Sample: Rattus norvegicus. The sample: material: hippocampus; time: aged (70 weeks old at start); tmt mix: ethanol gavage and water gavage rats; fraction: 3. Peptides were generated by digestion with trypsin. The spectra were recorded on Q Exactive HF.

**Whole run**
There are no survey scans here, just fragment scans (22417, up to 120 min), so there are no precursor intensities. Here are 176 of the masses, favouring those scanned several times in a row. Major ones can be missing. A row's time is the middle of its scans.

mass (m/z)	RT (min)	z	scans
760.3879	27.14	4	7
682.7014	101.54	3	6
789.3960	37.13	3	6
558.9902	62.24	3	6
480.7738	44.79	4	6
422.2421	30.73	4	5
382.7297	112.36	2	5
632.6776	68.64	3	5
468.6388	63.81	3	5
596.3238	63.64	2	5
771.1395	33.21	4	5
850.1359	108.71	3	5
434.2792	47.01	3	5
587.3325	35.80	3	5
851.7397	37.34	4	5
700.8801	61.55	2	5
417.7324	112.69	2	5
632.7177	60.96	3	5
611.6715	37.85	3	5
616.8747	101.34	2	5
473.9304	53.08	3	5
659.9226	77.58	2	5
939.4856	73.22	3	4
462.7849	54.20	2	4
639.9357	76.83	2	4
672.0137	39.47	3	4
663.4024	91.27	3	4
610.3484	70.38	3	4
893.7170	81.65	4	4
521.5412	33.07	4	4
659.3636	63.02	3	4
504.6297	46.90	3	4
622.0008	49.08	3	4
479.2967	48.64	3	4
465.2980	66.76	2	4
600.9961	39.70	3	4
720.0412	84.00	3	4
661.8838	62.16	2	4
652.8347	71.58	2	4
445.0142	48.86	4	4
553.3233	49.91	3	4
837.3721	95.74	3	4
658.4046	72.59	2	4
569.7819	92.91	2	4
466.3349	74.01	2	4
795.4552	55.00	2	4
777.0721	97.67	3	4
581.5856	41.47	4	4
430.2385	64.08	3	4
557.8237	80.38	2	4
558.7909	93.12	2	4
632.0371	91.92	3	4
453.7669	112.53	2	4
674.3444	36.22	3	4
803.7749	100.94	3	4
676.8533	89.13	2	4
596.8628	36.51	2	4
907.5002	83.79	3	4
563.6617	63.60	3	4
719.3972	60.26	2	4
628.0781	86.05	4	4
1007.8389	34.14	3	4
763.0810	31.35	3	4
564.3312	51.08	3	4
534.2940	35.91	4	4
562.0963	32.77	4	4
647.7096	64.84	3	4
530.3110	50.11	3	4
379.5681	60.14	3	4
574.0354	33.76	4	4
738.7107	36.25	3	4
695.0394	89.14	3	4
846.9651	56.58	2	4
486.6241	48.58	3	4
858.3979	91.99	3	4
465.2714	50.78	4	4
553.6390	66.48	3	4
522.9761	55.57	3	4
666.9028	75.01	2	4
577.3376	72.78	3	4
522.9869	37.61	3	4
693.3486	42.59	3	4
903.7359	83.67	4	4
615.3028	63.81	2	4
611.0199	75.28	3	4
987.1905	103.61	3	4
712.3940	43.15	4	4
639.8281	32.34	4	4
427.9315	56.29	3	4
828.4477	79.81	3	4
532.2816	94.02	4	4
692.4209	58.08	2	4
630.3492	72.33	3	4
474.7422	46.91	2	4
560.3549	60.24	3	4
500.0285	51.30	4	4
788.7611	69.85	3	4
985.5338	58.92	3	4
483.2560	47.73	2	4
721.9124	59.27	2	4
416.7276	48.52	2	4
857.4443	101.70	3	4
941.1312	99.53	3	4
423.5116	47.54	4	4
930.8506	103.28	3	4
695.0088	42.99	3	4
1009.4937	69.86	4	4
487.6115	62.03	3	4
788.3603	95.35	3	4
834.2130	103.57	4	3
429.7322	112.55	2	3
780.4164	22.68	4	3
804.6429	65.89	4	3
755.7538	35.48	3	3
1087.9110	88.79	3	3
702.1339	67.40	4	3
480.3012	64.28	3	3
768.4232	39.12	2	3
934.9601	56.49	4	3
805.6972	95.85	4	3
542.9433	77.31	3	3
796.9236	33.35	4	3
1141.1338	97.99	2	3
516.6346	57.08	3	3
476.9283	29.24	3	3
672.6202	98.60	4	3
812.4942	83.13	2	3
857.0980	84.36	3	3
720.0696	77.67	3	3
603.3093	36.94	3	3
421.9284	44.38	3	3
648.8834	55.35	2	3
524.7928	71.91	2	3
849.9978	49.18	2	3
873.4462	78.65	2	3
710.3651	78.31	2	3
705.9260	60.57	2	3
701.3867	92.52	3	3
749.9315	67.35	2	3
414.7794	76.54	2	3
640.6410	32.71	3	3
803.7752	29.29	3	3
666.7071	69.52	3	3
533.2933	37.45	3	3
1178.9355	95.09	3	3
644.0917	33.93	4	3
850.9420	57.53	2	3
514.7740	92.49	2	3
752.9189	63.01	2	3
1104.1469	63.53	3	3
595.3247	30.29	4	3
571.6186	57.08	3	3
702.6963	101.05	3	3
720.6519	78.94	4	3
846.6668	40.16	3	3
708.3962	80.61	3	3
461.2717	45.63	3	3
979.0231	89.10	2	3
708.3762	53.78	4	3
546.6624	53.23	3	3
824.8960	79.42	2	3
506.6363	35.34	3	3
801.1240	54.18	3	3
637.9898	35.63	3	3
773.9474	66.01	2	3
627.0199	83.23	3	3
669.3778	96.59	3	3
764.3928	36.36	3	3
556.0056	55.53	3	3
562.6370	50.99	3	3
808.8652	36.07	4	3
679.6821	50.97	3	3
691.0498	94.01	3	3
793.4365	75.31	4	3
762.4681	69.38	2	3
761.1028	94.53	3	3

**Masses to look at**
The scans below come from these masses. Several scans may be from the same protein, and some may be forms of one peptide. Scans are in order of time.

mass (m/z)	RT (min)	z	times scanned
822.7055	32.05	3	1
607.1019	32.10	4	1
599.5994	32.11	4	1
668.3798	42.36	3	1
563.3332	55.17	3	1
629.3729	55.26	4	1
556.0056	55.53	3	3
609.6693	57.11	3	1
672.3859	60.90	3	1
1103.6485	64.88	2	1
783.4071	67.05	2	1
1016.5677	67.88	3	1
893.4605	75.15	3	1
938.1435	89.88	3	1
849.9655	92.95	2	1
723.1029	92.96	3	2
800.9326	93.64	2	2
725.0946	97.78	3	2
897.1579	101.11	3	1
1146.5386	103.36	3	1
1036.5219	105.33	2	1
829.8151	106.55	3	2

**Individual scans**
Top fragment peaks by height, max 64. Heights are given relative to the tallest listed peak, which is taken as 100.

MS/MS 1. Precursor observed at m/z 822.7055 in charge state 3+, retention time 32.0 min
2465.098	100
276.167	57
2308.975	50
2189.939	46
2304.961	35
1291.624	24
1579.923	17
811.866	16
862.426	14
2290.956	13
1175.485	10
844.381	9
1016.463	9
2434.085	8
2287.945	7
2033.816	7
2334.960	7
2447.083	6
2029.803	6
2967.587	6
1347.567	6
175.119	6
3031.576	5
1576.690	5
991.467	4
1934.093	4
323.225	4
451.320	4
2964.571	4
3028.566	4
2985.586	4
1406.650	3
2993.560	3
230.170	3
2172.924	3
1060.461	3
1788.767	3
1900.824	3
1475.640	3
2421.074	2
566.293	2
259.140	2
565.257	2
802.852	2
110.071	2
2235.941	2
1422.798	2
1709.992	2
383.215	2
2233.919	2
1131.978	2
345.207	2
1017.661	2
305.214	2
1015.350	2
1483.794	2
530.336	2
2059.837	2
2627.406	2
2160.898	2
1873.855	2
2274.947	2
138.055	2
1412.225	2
Fragment matches: 175.119 (y(1)) | 276.167 (y(2)) | 565.257 (y(5)) | 862.426 (y(8)) | 991.467 (y(9)) | 1291.624 (y(12)) | 1406.650 (y(13)) | 811.866 (y(15)^2) | 1900.824 (y(17)) | 566.293 (b(2)) | 844.381 (b(4)) | 1060.461 (b(6)) | 1175.485 (b(7)) | 1475.640 (b(10)) | 1788.767 (b(13)) | 259.140 (y(2)-NH3) | 2172.924 (b(17)-H2O) | 2274.947 (b(18)-NH3) | 305.214 (intact tag)
Peptide call: [+304.2071]-TC[+57.0215]YDSEDSGREPSISSDTR
Match probability: 0.99
From: ubiquitinyl hydrolase 1 (Usp54, A0A0G2JTN3)

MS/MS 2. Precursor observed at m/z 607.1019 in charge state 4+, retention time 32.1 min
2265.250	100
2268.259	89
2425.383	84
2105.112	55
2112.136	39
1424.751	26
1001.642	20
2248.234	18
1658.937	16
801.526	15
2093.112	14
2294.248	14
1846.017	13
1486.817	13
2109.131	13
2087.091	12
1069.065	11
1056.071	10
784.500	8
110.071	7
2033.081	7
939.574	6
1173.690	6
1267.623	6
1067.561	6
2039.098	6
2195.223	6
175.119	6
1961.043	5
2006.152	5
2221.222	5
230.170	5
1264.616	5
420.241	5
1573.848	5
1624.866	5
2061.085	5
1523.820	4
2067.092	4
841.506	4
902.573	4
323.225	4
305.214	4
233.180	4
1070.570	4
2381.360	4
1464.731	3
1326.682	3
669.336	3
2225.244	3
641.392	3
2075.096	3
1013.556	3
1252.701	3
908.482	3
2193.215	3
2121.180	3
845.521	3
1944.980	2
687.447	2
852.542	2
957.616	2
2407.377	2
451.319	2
Fragment matches: 175.119 (y(1)) | 801.526 (y(4)) | 902.573 (y(5)) | 1001.642 (y(6)) | 1173.690 (y(8)) | 1486.817 (y(11)) | 1573.848 (y(12)) | 2006.152 (y(13)) | 420.241 (b(1)) | 852.542 (b(2)) | 939.574 (b(3)) | 1252.701 (b(6)) | 1424.751 (b(8)) | 1523.820 (b(9)) | 1624.866 (b(10)) | 687.447 (y(3)-NH3) | 784.500 (y(4)-NH3) | 2425.383 (parent) | 305.214 (intact tag)
Peptide call: [+304.2071]-DK[+304.2071]SPSEGDVTPPK[+304.2071]R
Match probability: 0.99
From: CRACD like (Cracdl, A0A8I6AQQ3)

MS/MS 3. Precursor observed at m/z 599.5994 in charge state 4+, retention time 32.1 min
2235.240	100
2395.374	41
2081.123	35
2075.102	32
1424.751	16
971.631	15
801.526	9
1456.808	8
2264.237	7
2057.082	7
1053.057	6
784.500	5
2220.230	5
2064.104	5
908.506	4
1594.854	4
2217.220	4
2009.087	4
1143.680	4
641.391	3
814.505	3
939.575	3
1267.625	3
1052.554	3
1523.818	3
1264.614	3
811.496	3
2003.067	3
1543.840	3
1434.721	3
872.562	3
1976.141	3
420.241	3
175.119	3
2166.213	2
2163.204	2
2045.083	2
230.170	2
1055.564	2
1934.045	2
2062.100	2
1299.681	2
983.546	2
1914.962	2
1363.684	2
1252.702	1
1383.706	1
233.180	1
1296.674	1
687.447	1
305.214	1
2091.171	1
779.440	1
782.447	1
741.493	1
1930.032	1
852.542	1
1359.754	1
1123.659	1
Fragment matches: 175.119 (y(1)) | 801.526 (y(4)) | 872.562 (y(5)) | 971.631 (y(6)) | 1143.680 (y(8)) | 1359.754 (y(10)) | 1456.808 (y(11)) | 1543.840 (y(12)) | 1976.141 (y(13)) | 420.241 (b(1)) | 852.542 (b(2)) | 939.575 (b(3)) | 1123.659 (b(5)) | 1252.702 (b(6)) | 1424.751 (b(8)) | 1523.818 (b(9)) | 1594.854 (b(10)) | 687.447 (y(3)-NH3) | 784.500 (y(4)-NH3) | 2395.374 (parent) | 305.214 (intact tag)
Peptide call: [+304.2071]-DK[+304.2071]SPSEGDVAPPK[+304.2071]R
Match probability: 0.99
From: CRACD like (Cracdl, A0A8I6AQQ3)

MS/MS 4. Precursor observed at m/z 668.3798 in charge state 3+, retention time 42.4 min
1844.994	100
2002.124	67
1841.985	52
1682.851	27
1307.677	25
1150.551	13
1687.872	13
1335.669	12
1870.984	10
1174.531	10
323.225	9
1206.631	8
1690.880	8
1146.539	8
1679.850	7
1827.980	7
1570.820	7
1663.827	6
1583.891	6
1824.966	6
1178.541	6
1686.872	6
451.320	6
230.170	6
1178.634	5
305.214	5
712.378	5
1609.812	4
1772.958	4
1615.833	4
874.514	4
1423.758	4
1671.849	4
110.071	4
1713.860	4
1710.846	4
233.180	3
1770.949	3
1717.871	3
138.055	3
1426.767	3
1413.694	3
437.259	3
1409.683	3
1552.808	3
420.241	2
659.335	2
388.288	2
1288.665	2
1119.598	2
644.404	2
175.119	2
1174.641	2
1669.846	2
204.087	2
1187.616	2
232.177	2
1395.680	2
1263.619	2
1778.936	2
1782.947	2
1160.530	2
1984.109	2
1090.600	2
Fragment matches: no ion series assigned
Peptide call: not identified

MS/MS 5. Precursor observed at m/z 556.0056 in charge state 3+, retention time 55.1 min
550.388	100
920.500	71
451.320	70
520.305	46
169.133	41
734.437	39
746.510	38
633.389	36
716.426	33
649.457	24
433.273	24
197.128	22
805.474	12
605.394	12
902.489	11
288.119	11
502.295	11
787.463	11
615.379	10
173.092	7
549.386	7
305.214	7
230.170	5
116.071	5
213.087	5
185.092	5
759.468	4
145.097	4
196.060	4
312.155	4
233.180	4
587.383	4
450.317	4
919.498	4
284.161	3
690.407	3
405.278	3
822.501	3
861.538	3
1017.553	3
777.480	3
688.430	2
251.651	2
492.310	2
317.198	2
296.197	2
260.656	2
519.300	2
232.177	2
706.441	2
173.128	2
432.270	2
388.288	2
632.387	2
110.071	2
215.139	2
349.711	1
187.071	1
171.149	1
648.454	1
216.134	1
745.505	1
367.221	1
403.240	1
Fragment matches: 451.320 (y(1)) | 550.388 (y(2)) | 649.457 (y(3)) | 746.510 (y(4)) | 861.538 (y(5)) | 433.273 (b(1)) | 520.305 (b(2)) | 633.389 (b(3)) | 734.437 (b(4)) | 805.474 (b(5)) | 920.500 (b(6)) | 1017.553 (b(7)) | 502.295 (b(2)-H2O) | 615.379 (b(3)-H2O) | 716.426 (b(4)-H2O) | 787.463 (b(5)-H2O) | 902.489 (b(6)-H2O) | 405.278 (a(1)) | 492.310 (a(2)) | 605.394 (a(3)) | 706.441 (a(4)) | 777.480 (a(5)) | 145.097 (internal TA-CO) | 169.133 (internal PV-CO) | 173.092 (internal TA) | 185.092 (internal DP-CO) | 187.071 (internal AD) | 197.128 (internal PV) | 213.087 (internal DP) | 215.139 (internal LT) | 288.119 (internal TAD) | 296.197 (internal PVV) | 312.155 (internal DPV) | 305.214 (intact tag)
Peptide call: [+304.2071]-QSLTADPVVK[+304.2071]
Match probability: 0.99
From: Heat shock 70 kDa protein 4 (Hspa4, O88600)

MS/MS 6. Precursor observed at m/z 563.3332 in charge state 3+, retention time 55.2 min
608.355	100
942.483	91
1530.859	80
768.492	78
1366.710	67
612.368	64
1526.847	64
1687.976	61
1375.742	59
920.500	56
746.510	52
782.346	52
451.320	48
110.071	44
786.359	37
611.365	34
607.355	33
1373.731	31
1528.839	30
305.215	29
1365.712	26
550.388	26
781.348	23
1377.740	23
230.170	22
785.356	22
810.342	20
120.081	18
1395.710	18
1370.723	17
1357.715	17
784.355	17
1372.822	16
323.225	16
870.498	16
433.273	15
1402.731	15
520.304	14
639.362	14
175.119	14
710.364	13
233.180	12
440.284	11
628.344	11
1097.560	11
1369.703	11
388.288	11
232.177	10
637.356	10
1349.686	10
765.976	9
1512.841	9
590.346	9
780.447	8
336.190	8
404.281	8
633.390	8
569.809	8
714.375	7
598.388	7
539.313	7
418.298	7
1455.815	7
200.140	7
Fragment matches: 451.320 (y(1)) | 550.388 (y(2)) | 746.510 (y(4)) | 433.273 (b(1)) | 520.304 (b(2)) | 633.390 (b(3)) | 942.483 (b(6)) | 1687.976 (parent) | 305.215 (intact tag)
Peptide call: [+304.2071]-QSLTADPVVK[+304.2071] with a sodium ion in place of a proton (+21.982 Da) (unlocalised)
Match probability: 0.40
From: Heat shock 70 kDa protein 4 (Hspa4, O88600), if the peptide is right

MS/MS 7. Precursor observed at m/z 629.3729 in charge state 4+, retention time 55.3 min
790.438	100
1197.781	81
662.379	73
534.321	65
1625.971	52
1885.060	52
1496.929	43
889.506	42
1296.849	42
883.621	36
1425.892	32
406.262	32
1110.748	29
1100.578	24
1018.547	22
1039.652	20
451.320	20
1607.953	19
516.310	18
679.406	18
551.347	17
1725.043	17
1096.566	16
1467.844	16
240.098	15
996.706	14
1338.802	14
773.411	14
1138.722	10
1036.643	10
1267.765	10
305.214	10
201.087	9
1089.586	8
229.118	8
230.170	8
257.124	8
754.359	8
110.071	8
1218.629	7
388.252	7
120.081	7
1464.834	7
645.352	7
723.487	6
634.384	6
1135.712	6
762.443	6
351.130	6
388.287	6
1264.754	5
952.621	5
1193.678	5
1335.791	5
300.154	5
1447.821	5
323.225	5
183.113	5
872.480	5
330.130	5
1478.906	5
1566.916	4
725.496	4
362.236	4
Fragment matches: 451.320 (y(1)) | 883.621 (y(2)) | 996.706 (y(3)) | 1110.748 (y(4)) | 1197.781 (y(5)) | 1296.849 (y(6)) | 1425.892 (y(7)) | 1496.929 (y(8)) | 1625.971 (y(9)) | 1725.043 (y(10)) | 406.262 (b(1)) | 534.321 (b(2)) | 662.379 (b(3)) | 790.438 (b(4)) | 889.506 (b(5)) | 1018.547 (b(6)) | 1089.586 (b(7)) | 1218.629 (b(8)) | 1478.906 (y(8)-H2O) | 1607.953 (y(9)-H2O) | 516.310 (b(2)-H2O) | 645.352 (b(3)-NH3) | 773.411 (b(4)-NH3) | 872.480 (b(5)-NH3) | 634.384 (a(3)) | 762.443 (a(4)) | 201.087 (internal EA) | 229.118 (internal VE) | 257.124 (internal QQ) | 300.154 (internal VEA) | 330.130 (internal EAE) | 305.214 (intact tag)
Peptide call: [+304.2071]-TQQQVEAEVSNIK[+304.2071]K[+304.2071]
Match probability: 0.99
From: COP9 (Constitutive photomorphogenic) homolog, subunit 7b (Arabidopsis thaliana) (Predicted), isoform CRA_b (Cops7b, A6JWJ3)

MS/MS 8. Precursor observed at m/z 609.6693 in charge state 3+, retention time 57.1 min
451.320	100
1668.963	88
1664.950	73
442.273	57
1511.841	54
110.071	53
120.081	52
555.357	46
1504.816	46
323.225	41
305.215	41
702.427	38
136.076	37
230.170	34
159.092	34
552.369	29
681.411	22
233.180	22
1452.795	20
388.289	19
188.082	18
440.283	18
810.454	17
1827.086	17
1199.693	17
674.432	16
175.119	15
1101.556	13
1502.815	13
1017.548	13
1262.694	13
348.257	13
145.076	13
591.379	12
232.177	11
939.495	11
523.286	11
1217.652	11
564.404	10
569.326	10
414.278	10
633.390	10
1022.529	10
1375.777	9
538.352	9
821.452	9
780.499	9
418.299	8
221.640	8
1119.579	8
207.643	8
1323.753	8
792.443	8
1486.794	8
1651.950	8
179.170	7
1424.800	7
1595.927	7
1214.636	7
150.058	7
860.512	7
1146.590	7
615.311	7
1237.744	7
Fragment matches: 451.320 (y(1)) | 552.369 (y(2)) | 681.411 (y(3)) | 810.454 (y(4)) | 939.495 (y(5)) | 442.273 (b(1)) | 221.640 (b(1)^2) | 555.357 (b(2)) | 702.427 (b(3)) | 1017.548 (b(5)) | 1146.590 (b(6)) | 792.443 (y(4)-H2O) | 414.278 (a(1)) | 674.432 (a(3)) | 110.071 (immonium H) | 120.081 (immonium F) | 159.092 (immonium W) | 305.215 (intact tag)
Peptide call: [+304.2071]-HLFWEEETK[+304.2071]
Match probability: 0.99
From: Protein LTV1 homolog (Ltv1, Q68FR7)

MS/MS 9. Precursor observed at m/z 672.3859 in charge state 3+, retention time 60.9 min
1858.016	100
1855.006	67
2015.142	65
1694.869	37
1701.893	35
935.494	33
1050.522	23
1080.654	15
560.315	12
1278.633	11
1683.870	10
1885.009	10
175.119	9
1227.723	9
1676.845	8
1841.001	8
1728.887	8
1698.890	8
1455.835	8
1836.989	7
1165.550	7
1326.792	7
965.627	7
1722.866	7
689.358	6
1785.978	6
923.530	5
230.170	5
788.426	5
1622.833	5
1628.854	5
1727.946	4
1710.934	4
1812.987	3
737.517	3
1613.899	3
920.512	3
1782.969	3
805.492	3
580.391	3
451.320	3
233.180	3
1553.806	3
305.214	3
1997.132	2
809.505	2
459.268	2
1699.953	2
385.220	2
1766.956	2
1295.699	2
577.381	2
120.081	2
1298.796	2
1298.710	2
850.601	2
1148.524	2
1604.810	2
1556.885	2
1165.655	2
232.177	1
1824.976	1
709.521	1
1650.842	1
Fragment matches: 175.119 (y(1)) | 459.268 (y(4)) | 560.315 (y(5)) | 689.358 (y(6)) | 788.426 (y(7)) | 935.494 (y(8)) | 1050.522 (y(9)) | 1165.550 (y(10)) | 1278.633 (y(11)) | 737.517 (b(1)) | 850.601 (b(2)) | 965.627 (b(3)) | 1080.654 (b(4)) | 1227.723 (b(5)) | 1326.792 (b(6)) | 1455.835 (b(7)) | 1556.885 (b(8)) | 1613.899 (b(9)) | 1727.946 (b(10)) | 385.220 (y(3)-NH3) | 1148.524 (y(10)-NH3) | 1710.934 (b(10)-NH3) | 709.521 (a(1)) | 1298.796 (a(6)) | 1699.953 (a(10)) | 2015.142 (parent) | 120.081 (immonium F) | 305.214 (intact tag)
Peptide call: [+304.2071]-K[+304.2071]LDDFVETGNIR
Match probability: 0.99
From: Lysosome membrane protein 2 (Scarb2, P27615)

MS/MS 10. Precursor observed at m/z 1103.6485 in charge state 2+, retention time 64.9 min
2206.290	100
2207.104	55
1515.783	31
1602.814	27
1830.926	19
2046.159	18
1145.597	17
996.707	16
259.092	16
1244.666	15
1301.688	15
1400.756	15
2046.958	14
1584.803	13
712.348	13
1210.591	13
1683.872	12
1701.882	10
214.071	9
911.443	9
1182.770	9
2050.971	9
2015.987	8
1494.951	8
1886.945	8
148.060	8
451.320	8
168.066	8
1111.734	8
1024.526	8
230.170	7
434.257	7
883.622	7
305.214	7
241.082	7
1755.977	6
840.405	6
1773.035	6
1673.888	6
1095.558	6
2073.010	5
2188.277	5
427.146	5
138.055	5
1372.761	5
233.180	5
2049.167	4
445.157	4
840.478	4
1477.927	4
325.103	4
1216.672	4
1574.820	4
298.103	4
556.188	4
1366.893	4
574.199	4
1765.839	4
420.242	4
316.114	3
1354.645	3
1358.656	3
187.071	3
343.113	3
Fragment matches: 451.320 (y(1)) | 883.622 (y(2)) | 996.707 (y(3)) | 1111.734 (y(4)) | 1182.770 (y(5)) | 1366.893 (y(7)) | 1494.951 (y(8)) | 1773.035 (y(10)) | 434.257 (b(1)) | 712.348 (b(3)) | 840.405 (b(4)) | 911.443 (b(5)) | 1024.526 (b(6)) | 1095.558 (b(7)) | 1210.591 (b(8)) | 1755.977 (b(10)) | 1477.927 (y(8)-NH3) | 2206.290 (parent) | 305.214 (intact tag)
Peptide call: [+304.2071]-EYDQALADLK[+304.2071]K[+304.2071]
Match probability: 0.99
From: Peptidyl-prolyl cis-trans isomerase D (Ppid, Q6DGG0)

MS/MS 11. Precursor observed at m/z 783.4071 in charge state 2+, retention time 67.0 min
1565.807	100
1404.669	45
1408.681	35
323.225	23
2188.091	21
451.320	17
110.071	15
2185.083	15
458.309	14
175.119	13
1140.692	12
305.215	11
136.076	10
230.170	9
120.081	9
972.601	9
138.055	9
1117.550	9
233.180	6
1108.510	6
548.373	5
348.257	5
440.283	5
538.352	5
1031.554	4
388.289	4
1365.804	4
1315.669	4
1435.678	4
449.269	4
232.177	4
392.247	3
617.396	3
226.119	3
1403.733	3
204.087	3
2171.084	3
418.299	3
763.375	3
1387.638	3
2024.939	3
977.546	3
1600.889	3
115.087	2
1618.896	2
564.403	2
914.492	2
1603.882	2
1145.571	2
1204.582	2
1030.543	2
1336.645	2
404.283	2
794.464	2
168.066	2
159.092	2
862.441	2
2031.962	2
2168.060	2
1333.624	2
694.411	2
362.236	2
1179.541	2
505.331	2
Fragment matches: 175.119 (y(1)) | 458.309 (y(4)) | 1117.550 (y(10)) | 1204.582 (y(11)) | 362.236 (b(1)) | 449.269 (b(2)) | 763.375 (b(5)) | 862.441 (b(6)) | 1108.510 (b(8)) | 1179.541 (b(9)) | 1565.807 (parent) | 305.215 (intact tag)
Peptide call: [+304.2071]-GSPGC[+57.0215]VMDAVLR
Match probability: 0.90
From: Ankyrin repeat and SOCS box protein 1 (Asb1, A0A8I5ZYZ6)

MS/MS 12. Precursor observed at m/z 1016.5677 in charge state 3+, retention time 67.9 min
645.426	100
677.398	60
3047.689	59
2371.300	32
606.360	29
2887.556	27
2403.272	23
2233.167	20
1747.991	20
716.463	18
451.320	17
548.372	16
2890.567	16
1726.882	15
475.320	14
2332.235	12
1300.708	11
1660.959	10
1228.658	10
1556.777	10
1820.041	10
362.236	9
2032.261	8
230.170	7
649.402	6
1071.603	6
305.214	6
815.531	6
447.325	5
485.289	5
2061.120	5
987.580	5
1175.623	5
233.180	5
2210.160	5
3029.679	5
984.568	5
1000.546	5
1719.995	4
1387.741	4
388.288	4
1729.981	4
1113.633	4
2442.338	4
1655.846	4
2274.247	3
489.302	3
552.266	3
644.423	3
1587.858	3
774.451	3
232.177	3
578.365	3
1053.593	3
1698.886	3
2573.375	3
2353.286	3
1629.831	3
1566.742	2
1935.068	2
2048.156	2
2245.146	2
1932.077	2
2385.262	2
Fragment matches: 451.320 (y(1)) | 548.372 (y(2)) | 645.426 (y(3)) | 716.463 (y(4)) | 815.531 (y(5)) | 987.580 (y(7)) | 1300.708 (y(10)) | 1387.741 (y(11)) | 1820.041 (y(12)) | 1935.068 (y(13)) | 2048.156 (y(14)) | 2274.247 (y(16)) | 2371.300 (y(17)) | 2442.338 (y(18)) | 2573.375 (y(19)) | 362.236 (b(1)) | 475.320 (b(2)) | 606.360 (b(3)) | 677.398 (b(4)) | 774.451 (b(5)) | 1000.546 (b(7)) | 1113.633 (b(8)) | 1228.658 (b(9)) | 1660.959 (b(10)) | 1747.991 (b(11)) | 1932.077 (b(13)) | 2061.120 (b(14)) | 2233.167 (b(16)) | 2332.235 (b(17)) | 2403.272 (b(18)) | 485.289 (y(7)-H2O^2) | 2353.286 (y(17)-H2O) | 1729.981 (b(11)-H2O) | 2385.262 (b(18)-H2O) | 447.325 (a(2)) | 578.365 (a(3)) | 649.402 (a(4)) | 1719.995 (a(11)) | 3047.689 (parent) | 552.266 (internal PPEID) | 984.568 (internal PPEIDK[+304.2071]) | 305.214 (intact tag)
Peptide call: [+304.2071]-GIMAPPEIDK[+304.2071]SPSEGDVAPPK[+304.2071]
Match probability: 0.99
From: CRACD like (Cracdl, A0A8I6AQQ3)

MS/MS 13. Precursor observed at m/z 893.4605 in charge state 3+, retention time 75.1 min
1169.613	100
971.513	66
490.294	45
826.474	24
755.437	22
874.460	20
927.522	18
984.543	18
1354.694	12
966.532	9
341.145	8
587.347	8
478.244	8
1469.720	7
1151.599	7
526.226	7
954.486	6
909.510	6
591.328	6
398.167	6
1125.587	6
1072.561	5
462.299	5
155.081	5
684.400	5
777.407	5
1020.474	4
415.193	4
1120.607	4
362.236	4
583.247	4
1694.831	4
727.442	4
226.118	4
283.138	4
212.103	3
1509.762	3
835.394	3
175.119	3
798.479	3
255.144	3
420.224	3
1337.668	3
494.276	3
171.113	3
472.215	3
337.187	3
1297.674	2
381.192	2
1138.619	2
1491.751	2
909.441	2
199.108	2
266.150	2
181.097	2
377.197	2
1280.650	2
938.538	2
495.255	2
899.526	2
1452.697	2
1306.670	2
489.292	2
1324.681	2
Fragment matches: 175.119 (y(1)) | 377.197 (y(3)) | 478.244 (y(4)) | 591.328 (y(5)) | 777.407 (y(6)) | 874.460 (y(7)) | 971.513 (y(8)) | 1072.561 (y(9)) | 1169.613 (y(10)) | 1297.674 (y(11)) | 1354.694 (y(12)) | 1469.720 (y(13)) | 1694.831 (y(16)) | 362.236 (b(1)) | 490.294 (b(2)) | 587.347 (b(3)) | 684.400 (b(4)) | 755.437 (b(5)) | 826.474 (b(6)) | 927.522 (b(7)) | 984.543 (b(8)) | 1138.619 (b(10)) | 1324.681 (b(12)) | 1509.762 (b(14)) | 954.486 (y(8)-NH3) | 1151.599 (y(10)-H2O) | 1280.650 (y(11)-NH3) | 1337.668 (y(12)-NH3) | 1452.697 (y(13)-NH3) | 909.510 (b(7)-H2O) | 966.532 (b(8)-H2O) | 1120.607 (b(10)-H2O) | 1306.670 (b(12)-H2O) | 1491.751 (b(14)-H2O) | 462.299 (a(2)) | 727.442 (a(5)) | 798.479 (a(6)) | 899.526 (a(7)) | 155.081 (internal GP) | 171.113 (internal PT-CO) | 181.097 (internal PT-H2O) | 199.108 (internal PT) | 212.103 (internal GPG) | 226.118 (internal QP) | 266.150 (internal PPA) | 283.138 (internal GQP) | 337.187 (internal PPAA) | 341.145 (internal PGAD) | 381.192 (internal PPW) | 398.167 (internal DGQP) | 494.276 (internal PPWI) | 495.255 (internal PPAATG) | 526.226 (internal PGADGQ)
Peptide call: [+304.2071]-GQPPAATGPGADGQPTPPWITMAR
Match probability: 0.99
From: CRACD like (Cracdl, A0A8I6AQQ3)

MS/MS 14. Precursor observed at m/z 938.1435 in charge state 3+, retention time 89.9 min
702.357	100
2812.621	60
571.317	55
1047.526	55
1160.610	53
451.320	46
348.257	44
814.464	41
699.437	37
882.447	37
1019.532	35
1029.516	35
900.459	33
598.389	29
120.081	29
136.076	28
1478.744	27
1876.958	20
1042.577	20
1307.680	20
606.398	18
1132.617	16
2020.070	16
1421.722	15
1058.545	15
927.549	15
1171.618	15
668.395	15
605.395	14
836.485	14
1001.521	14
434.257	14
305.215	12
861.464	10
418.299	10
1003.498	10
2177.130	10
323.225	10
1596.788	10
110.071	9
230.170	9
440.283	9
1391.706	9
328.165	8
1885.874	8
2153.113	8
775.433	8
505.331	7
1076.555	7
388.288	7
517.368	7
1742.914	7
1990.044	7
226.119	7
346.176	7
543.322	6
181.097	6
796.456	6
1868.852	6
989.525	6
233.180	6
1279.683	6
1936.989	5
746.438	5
Fragment matches: 451.320 (y(1)) | 598.389 (y(2)) | 699.437 (y(3)) | 814.464 (y(4)) | 927.549 (y(5)) | 1042.577 (y(6)) | 1171.618 (y(7)) | 1391.706 (y(9)) | 434.257 (b(1)) | 571.317 (b(2)) | 702.357 (b(3)) | 900.459 (b(5)) | 1047.526 (b(6)) | 1160.610 (b(7)) | 1307.680 (b(8)) | 1421.722 (b(9)) | 1478.744 (b(10)) | 1885.874 (b(13)) | 796.456 (y(4)-H2O) | 882.447 (b(5)-H2O) | 1029.516 (b(6)-H2O) | 1868.852 (b(13)-NH3) | 543.322 (a(2)) | 1019.532 (a(6)) | 1132.617 (a(7)) | 1279.683 (a(8)) | 328.165 (internal PTF-H2O) | 346.176 (internal PTF) | 110.071 (immonium H) | 120.081 (immonium F) | 136.076 (immonium Y) | 305.215 (intact tag)
Peptide call: [+304.2071]-EHMPTFLFNGYEDLDTFK[+304.2071]
Match probability: 0.99
From: SAM and SH3 domain containing 1 (Sash1, A0A8I6GLI1)

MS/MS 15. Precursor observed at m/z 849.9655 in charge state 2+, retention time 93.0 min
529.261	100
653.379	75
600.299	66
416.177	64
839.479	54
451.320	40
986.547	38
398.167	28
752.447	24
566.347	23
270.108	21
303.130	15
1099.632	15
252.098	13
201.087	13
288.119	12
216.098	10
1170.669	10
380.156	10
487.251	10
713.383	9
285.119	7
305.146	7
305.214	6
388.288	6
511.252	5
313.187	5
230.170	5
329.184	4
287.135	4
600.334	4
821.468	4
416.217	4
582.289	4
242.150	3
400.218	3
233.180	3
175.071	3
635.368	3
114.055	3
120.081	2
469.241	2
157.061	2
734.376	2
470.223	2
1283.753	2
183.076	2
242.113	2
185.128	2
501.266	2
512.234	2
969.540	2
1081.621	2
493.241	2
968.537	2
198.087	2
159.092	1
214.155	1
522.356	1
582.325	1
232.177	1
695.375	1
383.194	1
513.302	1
Fragment matches: 451.320 (y(1)) | 566.347 (y(2)) | 653.379 (y(3)) | 752.447 (y(4)) | 839.479 (y(5)) | 986.547 (y(6)) | 1099.632 (y(7)) | 1170.669 (y(8)) | 1283.753 (y(9)) | 114.055 (b(1)) | 201.087 (b(2)) | 288.119 (b(3)) | 416.177 (b(4)) | 529.261 (b(5)) | 600.299 (b(6)) | 713.383 (b(7)) | 635.368 (y(3)-H2O) | 821.468 (y(5)-H2O) | 968.537 (y(6)-H2O) | 1081.621 (y(7)-H2O) | 183.076 (b(2)-H2O) | 270.108 (b(3)-H2O) | 398.167 (b(4)-H2O) | 511.252 (b(5)-H2O) | 512.234 (b(5)-NH3) | 582.289 (b(6)-H2O) | 695.375 (b(7)-H2O) | 501.266 (a(5)) | 157.061 (internal SS-H2O) | 175.071 (internal SS) | 185.128 (internal LA) | 198.087 (internal SQ-H2O) | 214.155 (internal QL-CO) | 216.098 (internal SQ) | 242.150 (internal QL) | 285.119 (internal SSQ-H2O) | 303.130 (internal SSQ) | 313.187 (internal QLA) | 329.184 (internal SQL) | 400.218 (internal SQLA) | 120.081 (immonium F) | 305.214 (intact tag) | 969.540 (y(6)-H2O+i)
Peptide call: [+42.0106]-ASSQLALFSVSDK[+304.2071]
Match probability: 0.99
From: Bifunctional purine biosynthesis protein ATIC (Atic, O35567)

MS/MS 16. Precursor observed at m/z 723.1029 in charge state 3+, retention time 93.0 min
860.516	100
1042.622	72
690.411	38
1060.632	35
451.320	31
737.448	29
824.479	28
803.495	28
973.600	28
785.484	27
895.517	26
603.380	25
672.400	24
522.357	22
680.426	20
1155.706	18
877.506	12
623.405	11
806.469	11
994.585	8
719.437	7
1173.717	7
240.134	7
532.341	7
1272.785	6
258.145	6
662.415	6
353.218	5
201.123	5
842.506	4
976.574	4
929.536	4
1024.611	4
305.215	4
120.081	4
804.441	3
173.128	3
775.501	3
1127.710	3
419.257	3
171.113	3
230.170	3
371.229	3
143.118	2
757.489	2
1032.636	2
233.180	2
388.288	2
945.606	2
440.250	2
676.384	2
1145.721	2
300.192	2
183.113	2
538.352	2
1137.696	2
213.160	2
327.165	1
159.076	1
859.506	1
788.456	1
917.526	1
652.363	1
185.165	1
Fragment matches: 451.320 (y(1)) | 522.357 (y(2)) | 623.405 (y(3)) | 680.426 (y(4)) | 737.448 (y(5)) | 824.479 (y(6)) | 895.517 (y(7)) | 994.585 (y(8)) | 419.257 (b(1)) | 532.341 (b(2)) | 603.380 (b(3)) | 690.411 (b(4)) | 803.495 (b(5)) | 860.516 (b(6)) | 973.600 (b(7)) | 1060.632 (b(8)) | 1173.717 (b(9)) | 1272.785 (b(10)) | 662.415 (y(4)-H2O) | 719.437 (y(5)-H2O) | 806.469 (y(6)-H2O) | 877.506 (y(7)-H2O) | 976.574 (y(8)-H2O) | 672.400 (b(4)-H2O) | 785.484 (b(5)-H2O) | 842.506 (b(6)-H2O) | 1042.622 (b(8)-H2O) | 1155.706 (b(9)-H2O) | 775.501 (a(5)) | 945.606 (a(7)) | 1032.636 (a(8)) | 1145.721 (a(9)) | 143.118 (internal LG-CO) | 159.076 (internal AS) | 171.113 (internal LG) | 173.128 (internal SL-CO) | 183.113 (internal SL-H2O) | 185.165 (internal LV-CO) | 201.123 (internal SL) | 213.160 (internal LV) | 240.134 (internal SLG-H2O) | 258.145 (internal SLG) | 300.192 (internal SLV) | 371.229 (internal SLGL) | 305.215 (intact tag)
Peptide call: [+304.2071]-NLASLGLSLVASGGTAK[+304.2071]
Match probability: 0.99
From: Bifunctional purine biosynthesis protein ATIC (Atic, O35567)

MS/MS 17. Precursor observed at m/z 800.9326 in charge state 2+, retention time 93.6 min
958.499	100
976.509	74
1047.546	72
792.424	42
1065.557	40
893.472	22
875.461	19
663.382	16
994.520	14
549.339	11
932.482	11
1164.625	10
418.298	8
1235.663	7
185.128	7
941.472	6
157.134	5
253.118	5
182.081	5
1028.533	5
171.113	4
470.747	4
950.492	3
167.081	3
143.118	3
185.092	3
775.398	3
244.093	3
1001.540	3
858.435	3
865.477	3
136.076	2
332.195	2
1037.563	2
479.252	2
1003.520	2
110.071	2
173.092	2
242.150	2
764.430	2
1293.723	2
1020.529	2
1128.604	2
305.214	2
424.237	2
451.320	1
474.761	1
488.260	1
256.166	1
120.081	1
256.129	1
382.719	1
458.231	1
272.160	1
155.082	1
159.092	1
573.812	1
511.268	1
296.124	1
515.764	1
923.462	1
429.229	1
Fragment matches: 182.081 (y(1)) | 253.118 (y(2)) | 418.298 (b(1)) | 549.339 (b(2)) | 663.382 (b(3)) | 792.424 (b(4)) | 893.472 (b(5)) | 994.520 (b(6)) | 1065.557 (b(7)) | 1164.625 (b(8)) | 1235.663 (b(9)) | 775.398 (b(4)-NH3) | 875.461 (b(5)-H2O) | 976.509 (b(6)-H2O) | 1047.546 (b(7)-H2O) | 764.430 (a(4)) | 865.477 (a(5)) | 1037.563 (a(7)) | 143.118 (internal AV-CO) | 155.082 (internal TA-H2O) | 157.134 (internal AL-CO) | 171.113 (internal AV) | 173.092 (internal TA) | 185.128 (internal AL) | 242.150 (internal AVA) | 244.093 (internal NE) | 256.166 (internal ALA) | 272.160 (internal TAV) | 136.076 (immonium Y) | 305.214 (intact tag)
Peptide call: [+304.2071]-LMNETTAVALAY
Match probability: 0.99
From: Heat shock 70 kDa protein 4 (Hspa4, O88600)

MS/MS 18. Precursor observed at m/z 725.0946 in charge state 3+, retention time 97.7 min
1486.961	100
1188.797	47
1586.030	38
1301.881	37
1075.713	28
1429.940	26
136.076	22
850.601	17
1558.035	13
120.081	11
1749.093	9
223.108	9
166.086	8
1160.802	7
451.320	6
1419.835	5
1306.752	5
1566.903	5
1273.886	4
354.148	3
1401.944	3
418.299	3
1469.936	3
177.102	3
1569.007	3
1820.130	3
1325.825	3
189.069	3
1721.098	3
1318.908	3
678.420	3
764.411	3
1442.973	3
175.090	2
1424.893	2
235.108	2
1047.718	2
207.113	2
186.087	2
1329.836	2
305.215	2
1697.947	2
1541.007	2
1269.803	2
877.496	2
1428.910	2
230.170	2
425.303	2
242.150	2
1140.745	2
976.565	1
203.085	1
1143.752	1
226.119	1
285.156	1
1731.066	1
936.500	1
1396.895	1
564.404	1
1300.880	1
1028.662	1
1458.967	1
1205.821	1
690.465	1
Fragment matches: 166.086 (y(1)) | 223.108 (y(2)) | 354.148 (y(3)) | 418.299 (b(1)) | 850.601 (b(2)) | 1075.713 (b(4)) | 1188.797 (b(5)) | 1301.881 (b(6)) | 1429.940 (b(7)) | 1486.961 (b(8)) | 1586.030 (b(9)) | 1749.093 (b(10)) | 1820.130 (b(11)) | 1469.936 (b(8)-NH3) | 1569.007 (b(9)-NH3) | 1047.718 (a(4)) | 1160.802 (a(5)) | 1273.886 (a(6)) | 1401.944 (a(7)) | 1458.967 (a(8)) | 1558.035 (a(9)) | 1721.098 (a(10)) | 175.090 (internal AM-CO) | 186.087 (internal QG) | 189.069 (internal MG) | 203.085 (internal AM) | 207.113 (internal YA-CO) | 226.119 (internal PQ) | 235.108 (internal YA) | 242.150 (internal QL) | 285.156 (internal QGV) | 120.081 (immonium F) | 136.076 (immonium Y) | 305.215 (intact tag)
Peptide call: [+304.2071]-LK[+304.2071]PQLLQGVYAMGF
Match probability: 0.99
From: RNA helicase (Ddx19b, A0A8I6GAE6)

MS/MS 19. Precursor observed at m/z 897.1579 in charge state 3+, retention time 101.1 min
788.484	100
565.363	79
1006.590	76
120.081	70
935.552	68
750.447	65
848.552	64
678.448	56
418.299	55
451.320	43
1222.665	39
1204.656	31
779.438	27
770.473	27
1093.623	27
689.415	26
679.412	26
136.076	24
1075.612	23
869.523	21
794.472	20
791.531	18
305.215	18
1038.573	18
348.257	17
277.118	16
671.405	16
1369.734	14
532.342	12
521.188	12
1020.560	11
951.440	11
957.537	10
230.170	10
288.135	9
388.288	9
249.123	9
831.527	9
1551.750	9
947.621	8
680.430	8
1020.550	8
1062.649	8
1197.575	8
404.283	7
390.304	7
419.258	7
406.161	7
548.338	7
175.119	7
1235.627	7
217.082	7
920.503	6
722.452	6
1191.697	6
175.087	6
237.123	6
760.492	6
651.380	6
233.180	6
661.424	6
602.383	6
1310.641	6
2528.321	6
Fragment matches: 451.320 (y(1)) | 565.363 (y(2)) | 678.448 (y(3)) | 791.531 (y(4)) | 848.552 (y(5)) | 947.621 (y(6)) | 1062.649 (y(7)) | 1191.697 (y(8)) | 418.299 (b(1)) | 602.383 (b(3)) | 689.415 (b(4)) | 788.484 (b(5)) | 935.552 (b(6)) | 1006.590 (b(7)) | 1093.623 (b(8)) | 1222.665 (b(9)) | 1369.734 (b(10)) | 548.338 (y(2)-NH3) | 661.424 (y(3)-NH3) | 831.527 (y(5)-NH3) | 671.405 (b(4)-H2O) | 770.473 (b(5)-H2O) | 1075.612 (b(8)-H2O) | 1204.656 (b(9)-H2O) | 390.304 (a(1)) | 760.492 (a(5)) | 217.082 (internal SE) | 249.123 (internal EF-CO) | 277.118 (internal EF) | 406.161 (internal EFE) | 521.188 (internal FEED) | 120.081 (immonium F) | 305.215 (intact tag)
Peptide call: [+304.2071]-LPSSVFASEFEEDVGLLNK[+304.2071]
Match probability: 0.99
From: Protein LTV1 homolog (Ltv1, Q68FR7)

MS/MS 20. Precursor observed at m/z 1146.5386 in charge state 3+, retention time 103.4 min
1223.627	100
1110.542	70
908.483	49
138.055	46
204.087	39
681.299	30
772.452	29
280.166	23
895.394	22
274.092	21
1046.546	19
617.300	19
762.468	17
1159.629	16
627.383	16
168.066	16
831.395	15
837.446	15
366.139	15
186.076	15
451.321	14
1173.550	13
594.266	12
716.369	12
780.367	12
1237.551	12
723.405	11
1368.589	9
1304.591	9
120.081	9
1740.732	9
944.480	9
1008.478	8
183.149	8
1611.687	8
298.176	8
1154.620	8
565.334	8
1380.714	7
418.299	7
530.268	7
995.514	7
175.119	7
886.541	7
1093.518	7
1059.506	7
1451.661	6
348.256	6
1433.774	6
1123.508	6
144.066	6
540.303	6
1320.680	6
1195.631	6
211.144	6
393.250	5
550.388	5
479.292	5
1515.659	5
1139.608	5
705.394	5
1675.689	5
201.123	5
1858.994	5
Fragment matches: 175.119 (y(1)) | 594.266 (y(5)) | 681.299 (y(6)) | 780.367 (y(7)) | 895.394 (y(8)) | 1008.478 (y(9)) | 1123.508 (y(10)) | 1237.551 (y(11)) | 1368.589 (y(12)) | 1515.659 (y(13)) | 1675.689 (y(14)) | 418.299 (b(1)) | 565.334 (b(2)) | 723.405 (b(4)) | 837.446 (b(5)) | 908.483 (b(6)) | 995.514 (b(7)) | 1110.542 (b(8)) | 1223.627 (b(9)) | 1320.680 (b(10)) | 1433.774 (b(11)) | 530.268 (y(5)-CH4SO) | 617.300 (y(6)-CH4SO) | 716.369 (y(7)-CH4SO) | 831.395 (y(8)-CH4SO) | 944.480 (y(9)-CH4SO) | 1059.506 (y(10)-CH4SO) | 1173.550 (y(11)-CH4SO) | 1304.591 (y(12)-CH4SO) | 1451.661 (y(13)-CH4SO) | 1611.687 (y(14)-CH4SO) | 1740.732 (y(15)-CH4SO) | 705.394 (b(4)-H2O) | 1046.546 (b(8)-CH4SO) | 1093.518 (b(8)-NH3) | 1159.629 (b(9)-CH4SO) | 1195.631 (a(9)) | 183.149 (internal LP-CO) | 201.123 (internal LS) | 211.144 (internal LP) | 280.166 (internal PLS-H2O) | 298.176 (internal PLS) | 540.303 (internal PLSIE) | 120.081 (immonium F)
Peptide call: [+304.2071]-LM[+15.9949]SANASDLPLSIEC[+57.0215]FMNDIDVSGTM[+15.9949]NR
Match probability: 0.99
From: Heat shock 70 kDa protein 4 (Hspa4, O88600)

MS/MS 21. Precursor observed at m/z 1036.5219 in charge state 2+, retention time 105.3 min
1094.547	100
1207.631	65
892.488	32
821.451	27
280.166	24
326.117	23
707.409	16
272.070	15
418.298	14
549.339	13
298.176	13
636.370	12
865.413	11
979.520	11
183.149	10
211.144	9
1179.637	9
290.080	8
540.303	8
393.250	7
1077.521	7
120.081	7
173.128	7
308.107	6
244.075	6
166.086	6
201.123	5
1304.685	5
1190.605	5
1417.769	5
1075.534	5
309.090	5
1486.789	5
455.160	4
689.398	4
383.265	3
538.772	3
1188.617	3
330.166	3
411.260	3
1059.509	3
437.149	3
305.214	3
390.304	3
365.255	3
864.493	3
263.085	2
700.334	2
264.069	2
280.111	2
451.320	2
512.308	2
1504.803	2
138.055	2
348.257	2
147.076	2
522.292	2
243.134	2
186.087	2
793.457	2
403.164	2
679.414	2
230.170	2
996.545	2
Fragment matches: 166.086 (y(1)) | 326.117 (y(2)) | 455.160 (y(3)) | 865.413 (y(7)) | 418.298 (b(1)) | 549.339 (b(2)) | 636.370 (b(3)) | 707.409 (b(4)) | 821.451 (b(5)) | 892.488 (b(6)) | 979.520 (b(7)) | 1094.547 (b(8)) | 1207.631 (b(9)) | 1304.685 (b(10)) | 1417.769 (b(11)) | 1504.803 (b(12)) | 308.107 (y(2)-H2O) | 437.149 (y(3)-H2O) | 689.398 (b(4)-H2O) | 1077.521 (b(8)-NH3) | 1190.605 (b(9)-NH3) | 1486.789 (b(12)-H2O) | 390.304 (a(1)) | 679.414 (a(4)) | 793.457 (a(5)) | 864.493 (a(6)) | 1179.637 (a(9)) | 173.128 (internal LS-CO) | 183.149 (internal LP-CO) | 186.087 (internal AN) | 201.123 (internal LS) | 211.144 (internal LP) | 243.134 (internal IE) | 272.070 (internal EC[+57.0215]-H2O) | 280.166 (internal PLS-H2O) | 290.080 (internal EC[+57.0215]) | 298.176 (internal PLS) | 330.166 (internal SIE) | 403.164 (internal IEC[+57.0215]) | 411.260 (internal LPLS) | 540.303 (internal PLSIE) | 700.334 (internal PLSIEC[+57.0215]) | 120.081 (immonium F) | 305.214 (intact tag)
Peptide call: [+304.2071]-LMSANASDLPLSIEC[+57.0215]F
Match probability: 0.99
From: Heat shock 70 kDa protein 4 (Hspa4, O88600)

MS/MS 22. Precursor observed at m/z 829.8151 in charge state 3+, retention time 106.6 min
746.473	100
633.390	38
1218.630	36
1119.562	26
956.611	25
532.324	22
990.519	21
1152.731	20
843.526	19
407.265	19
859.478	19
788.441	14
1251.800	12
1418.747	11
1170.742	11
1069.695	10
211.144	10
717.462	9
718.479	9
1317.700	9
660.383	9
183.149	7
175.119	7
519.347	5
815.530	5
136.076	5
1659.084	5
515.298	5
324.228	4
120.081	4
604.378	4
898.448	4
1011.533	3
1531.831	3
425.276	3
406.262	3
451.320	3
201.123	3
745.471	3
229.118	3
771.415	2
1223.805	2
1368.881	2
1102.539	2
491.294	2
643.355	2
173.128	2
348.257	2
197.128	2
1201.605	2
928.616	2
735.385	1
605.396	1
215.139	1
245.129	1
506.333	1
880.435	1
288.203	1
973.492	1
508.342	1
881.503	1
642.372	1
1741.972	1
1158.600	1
Fragment matches: 175.119 (y(1)) | 288.203 (y(2)) | 532.324 (y(4)) | 660.383 (y(5)) | 788.441 (y(6)) | 859.478 (y(7)) | 990.519 (y(8)) | 1119.562 (y(9)) | 1218.630 (y(10)) | 1317.700 (y(11)) | 1418.747 (y(12)) | 1531.831 (y(13)) | 1741.972 (y(15)) | 406.262 (b(1)) | 519.347 (b(2)) | 633.390 (b(3)) | 746.473 (b(4)) | 843.526 (b(5)) | 956.611 (b(6)) | 1069.695 (b(7)) | 1170.742 (b(8)) | 1368.881 (b(10)) | 515.298 (y(4)-NH3) | 643.355 (y(5)-NH3) | 771.415 (y(6)-NH3) | 973.492 (y(8)-NH3) | 1102.539 (y(9)-NH3) | 1201.605 (y(10)-NH3) | 1152.731 (b(8)-H2O) | 1251.800 (b(9)-H2O) | 605.396 (a(3)) | 718.479 (a(4)) | 815.530 (a(5)) | 928.616 (a(6)) | 173.128 (internal TV-CO) | 183.149 (internal IP-CO) | 197.128 (internal LT-H2O) | 201.123 (internal TV) | 211.144 (internal IP) | 215.139 (internal LT) | 229.118 (internal VE) | 245.129 (internal PF) | 324.228 (internal IPL) | 425.276 (internal PLLT) | 120.081 (immonium F)
Peptide call: [+304.2071]-TINIPLLTVVEMAQQPFLR
Match probability: 0.99
From: Lysosome membrane protein 2 (Scarb2, P27615)

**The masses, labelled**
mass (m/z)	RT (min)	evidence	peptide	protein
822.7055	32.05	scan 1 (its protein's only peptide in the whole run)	[+304.2071]-TC[+57.0215]YDSEDSGREPSISSDTR	Usp54 (rests on one peptide)
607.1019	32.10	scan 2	[+304.2071]-DK[+304.2071]SPSEGDVTPPK[+304.2071]R	Cracdl
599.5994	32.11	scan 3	[+304.2071]-DK[+304.2071]SPSEGDVAPPK[+304.2071]R	Cracdl
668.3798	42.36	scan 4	not assigned	-
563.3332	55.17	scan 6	[+304.2071]-QSLTADPVVK[+304.2071] plus a sodium ion in place of a proton (+21.982 Da), site not determined (only a guess)	Hspa4, if the peptide is right
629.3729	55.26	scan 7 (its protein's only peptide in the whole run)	[+304.2071]-TQQQVEAEVSNIK[+304.2071]K[+304.2071]	Cops7b (rests on one peptide)
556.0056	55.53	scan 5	[+304.2071]-QSLTADPVVK[+304.2071]	Hspa4
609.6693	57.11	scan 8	[+304.2071]-HLFWEEETK[+304.2071]	Ltv1
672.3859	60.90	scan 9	[+304.2071]-K[+304.2071]LDDFVETGNIR	Scarb2
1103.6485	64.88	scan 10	[+304.2071]-EYDQALADLK[+304.2071]K[+304.2071]	Ppid
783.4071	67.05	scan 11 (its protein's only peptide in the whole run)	[+304.2071]-GSPGC[+57.0215]VMDAVLR	Asb1 (rests on one peptide)
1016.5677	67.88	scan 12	[+304.2071]-GIMAPPEIDK[+304.2071]SPSEGDVAPPK[+304.2071]	Cracdl
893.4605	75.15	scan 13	[+304.2071]-GQPPAATGPGADGQPTPPWITMAR	Cracdl
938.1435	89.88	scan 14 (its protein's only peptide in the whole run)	[+304.2071]-EHMPTFLFNGYEDLDTFK[+304.2071]	Sash1 (rests on one peptide)
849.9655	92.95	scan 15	[+42.0106]-ASSQLALFSVSDK[+304.2071]	Atic
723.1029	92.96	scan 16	[+304.2071]-NLASLGLSLVASGGTAK[+304.2071]	Atic
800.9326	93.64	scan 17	[+304.2071]-LMNETTAVALAY	Hspa4
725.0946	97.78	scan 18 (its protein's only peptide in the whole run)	[+304.2071]-LK[+304.2071]PQLLQGVYAMGF	Ddx19b (rests on one peptide)
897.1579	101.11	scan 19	[+304.2071]-LPSSVFASEFEEDVGLLNK[+304.2071]	Ltv1
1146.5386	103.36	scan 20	[+304.2071]-LM[+15.9949]SANASDLPLSIEC[+57.0215]FMNDIDVSGTM[+15.9949]NR	Hspa4
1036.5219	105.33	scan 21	[+304.2071]-LMSANASDLPLSIEC[+57.0215]F	Hspa4
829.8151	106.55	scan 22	[+304.2071]-TINIPLLTVVEMAQQPFLR	Scarb2

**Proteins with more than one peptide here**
- Scans 2, 3, 12 and 13: 4 peptides of CRACD like (Cracdl, A0A8I6AQQ3). These scans cover residues 511-524, 574-587, 608-628 and 1005-1028 of its 1160 residues.
- Scans 5, 17, 20 and 21: 4 peptides of Heat shock 70 kDa protein 4 (Hspa4, O88600). These scans cover residues 170-181, 276-303 and 755-764 of its 840 residues. Scan 6 may belong here too.
- Scans 8 and 19: 2 peptides of Protein LTV1 homolog (Ltv1, Q68FR7). These scans cover residues 108-126 and 224-232 of its 470 residues.
- Scans 9 and 22: 2 peptides of Lysosome membrane protein 2 (Scarb2, P27615). These scans cover residues 135-153 and 391-402 of its 478 residues.
- Scans 15 and 16: 2 peptides of Bifunctional purine biosynthesis protein ATIC (Atic, O35567). These scans cover residues 2-14 and 23-39 of its 592 residues.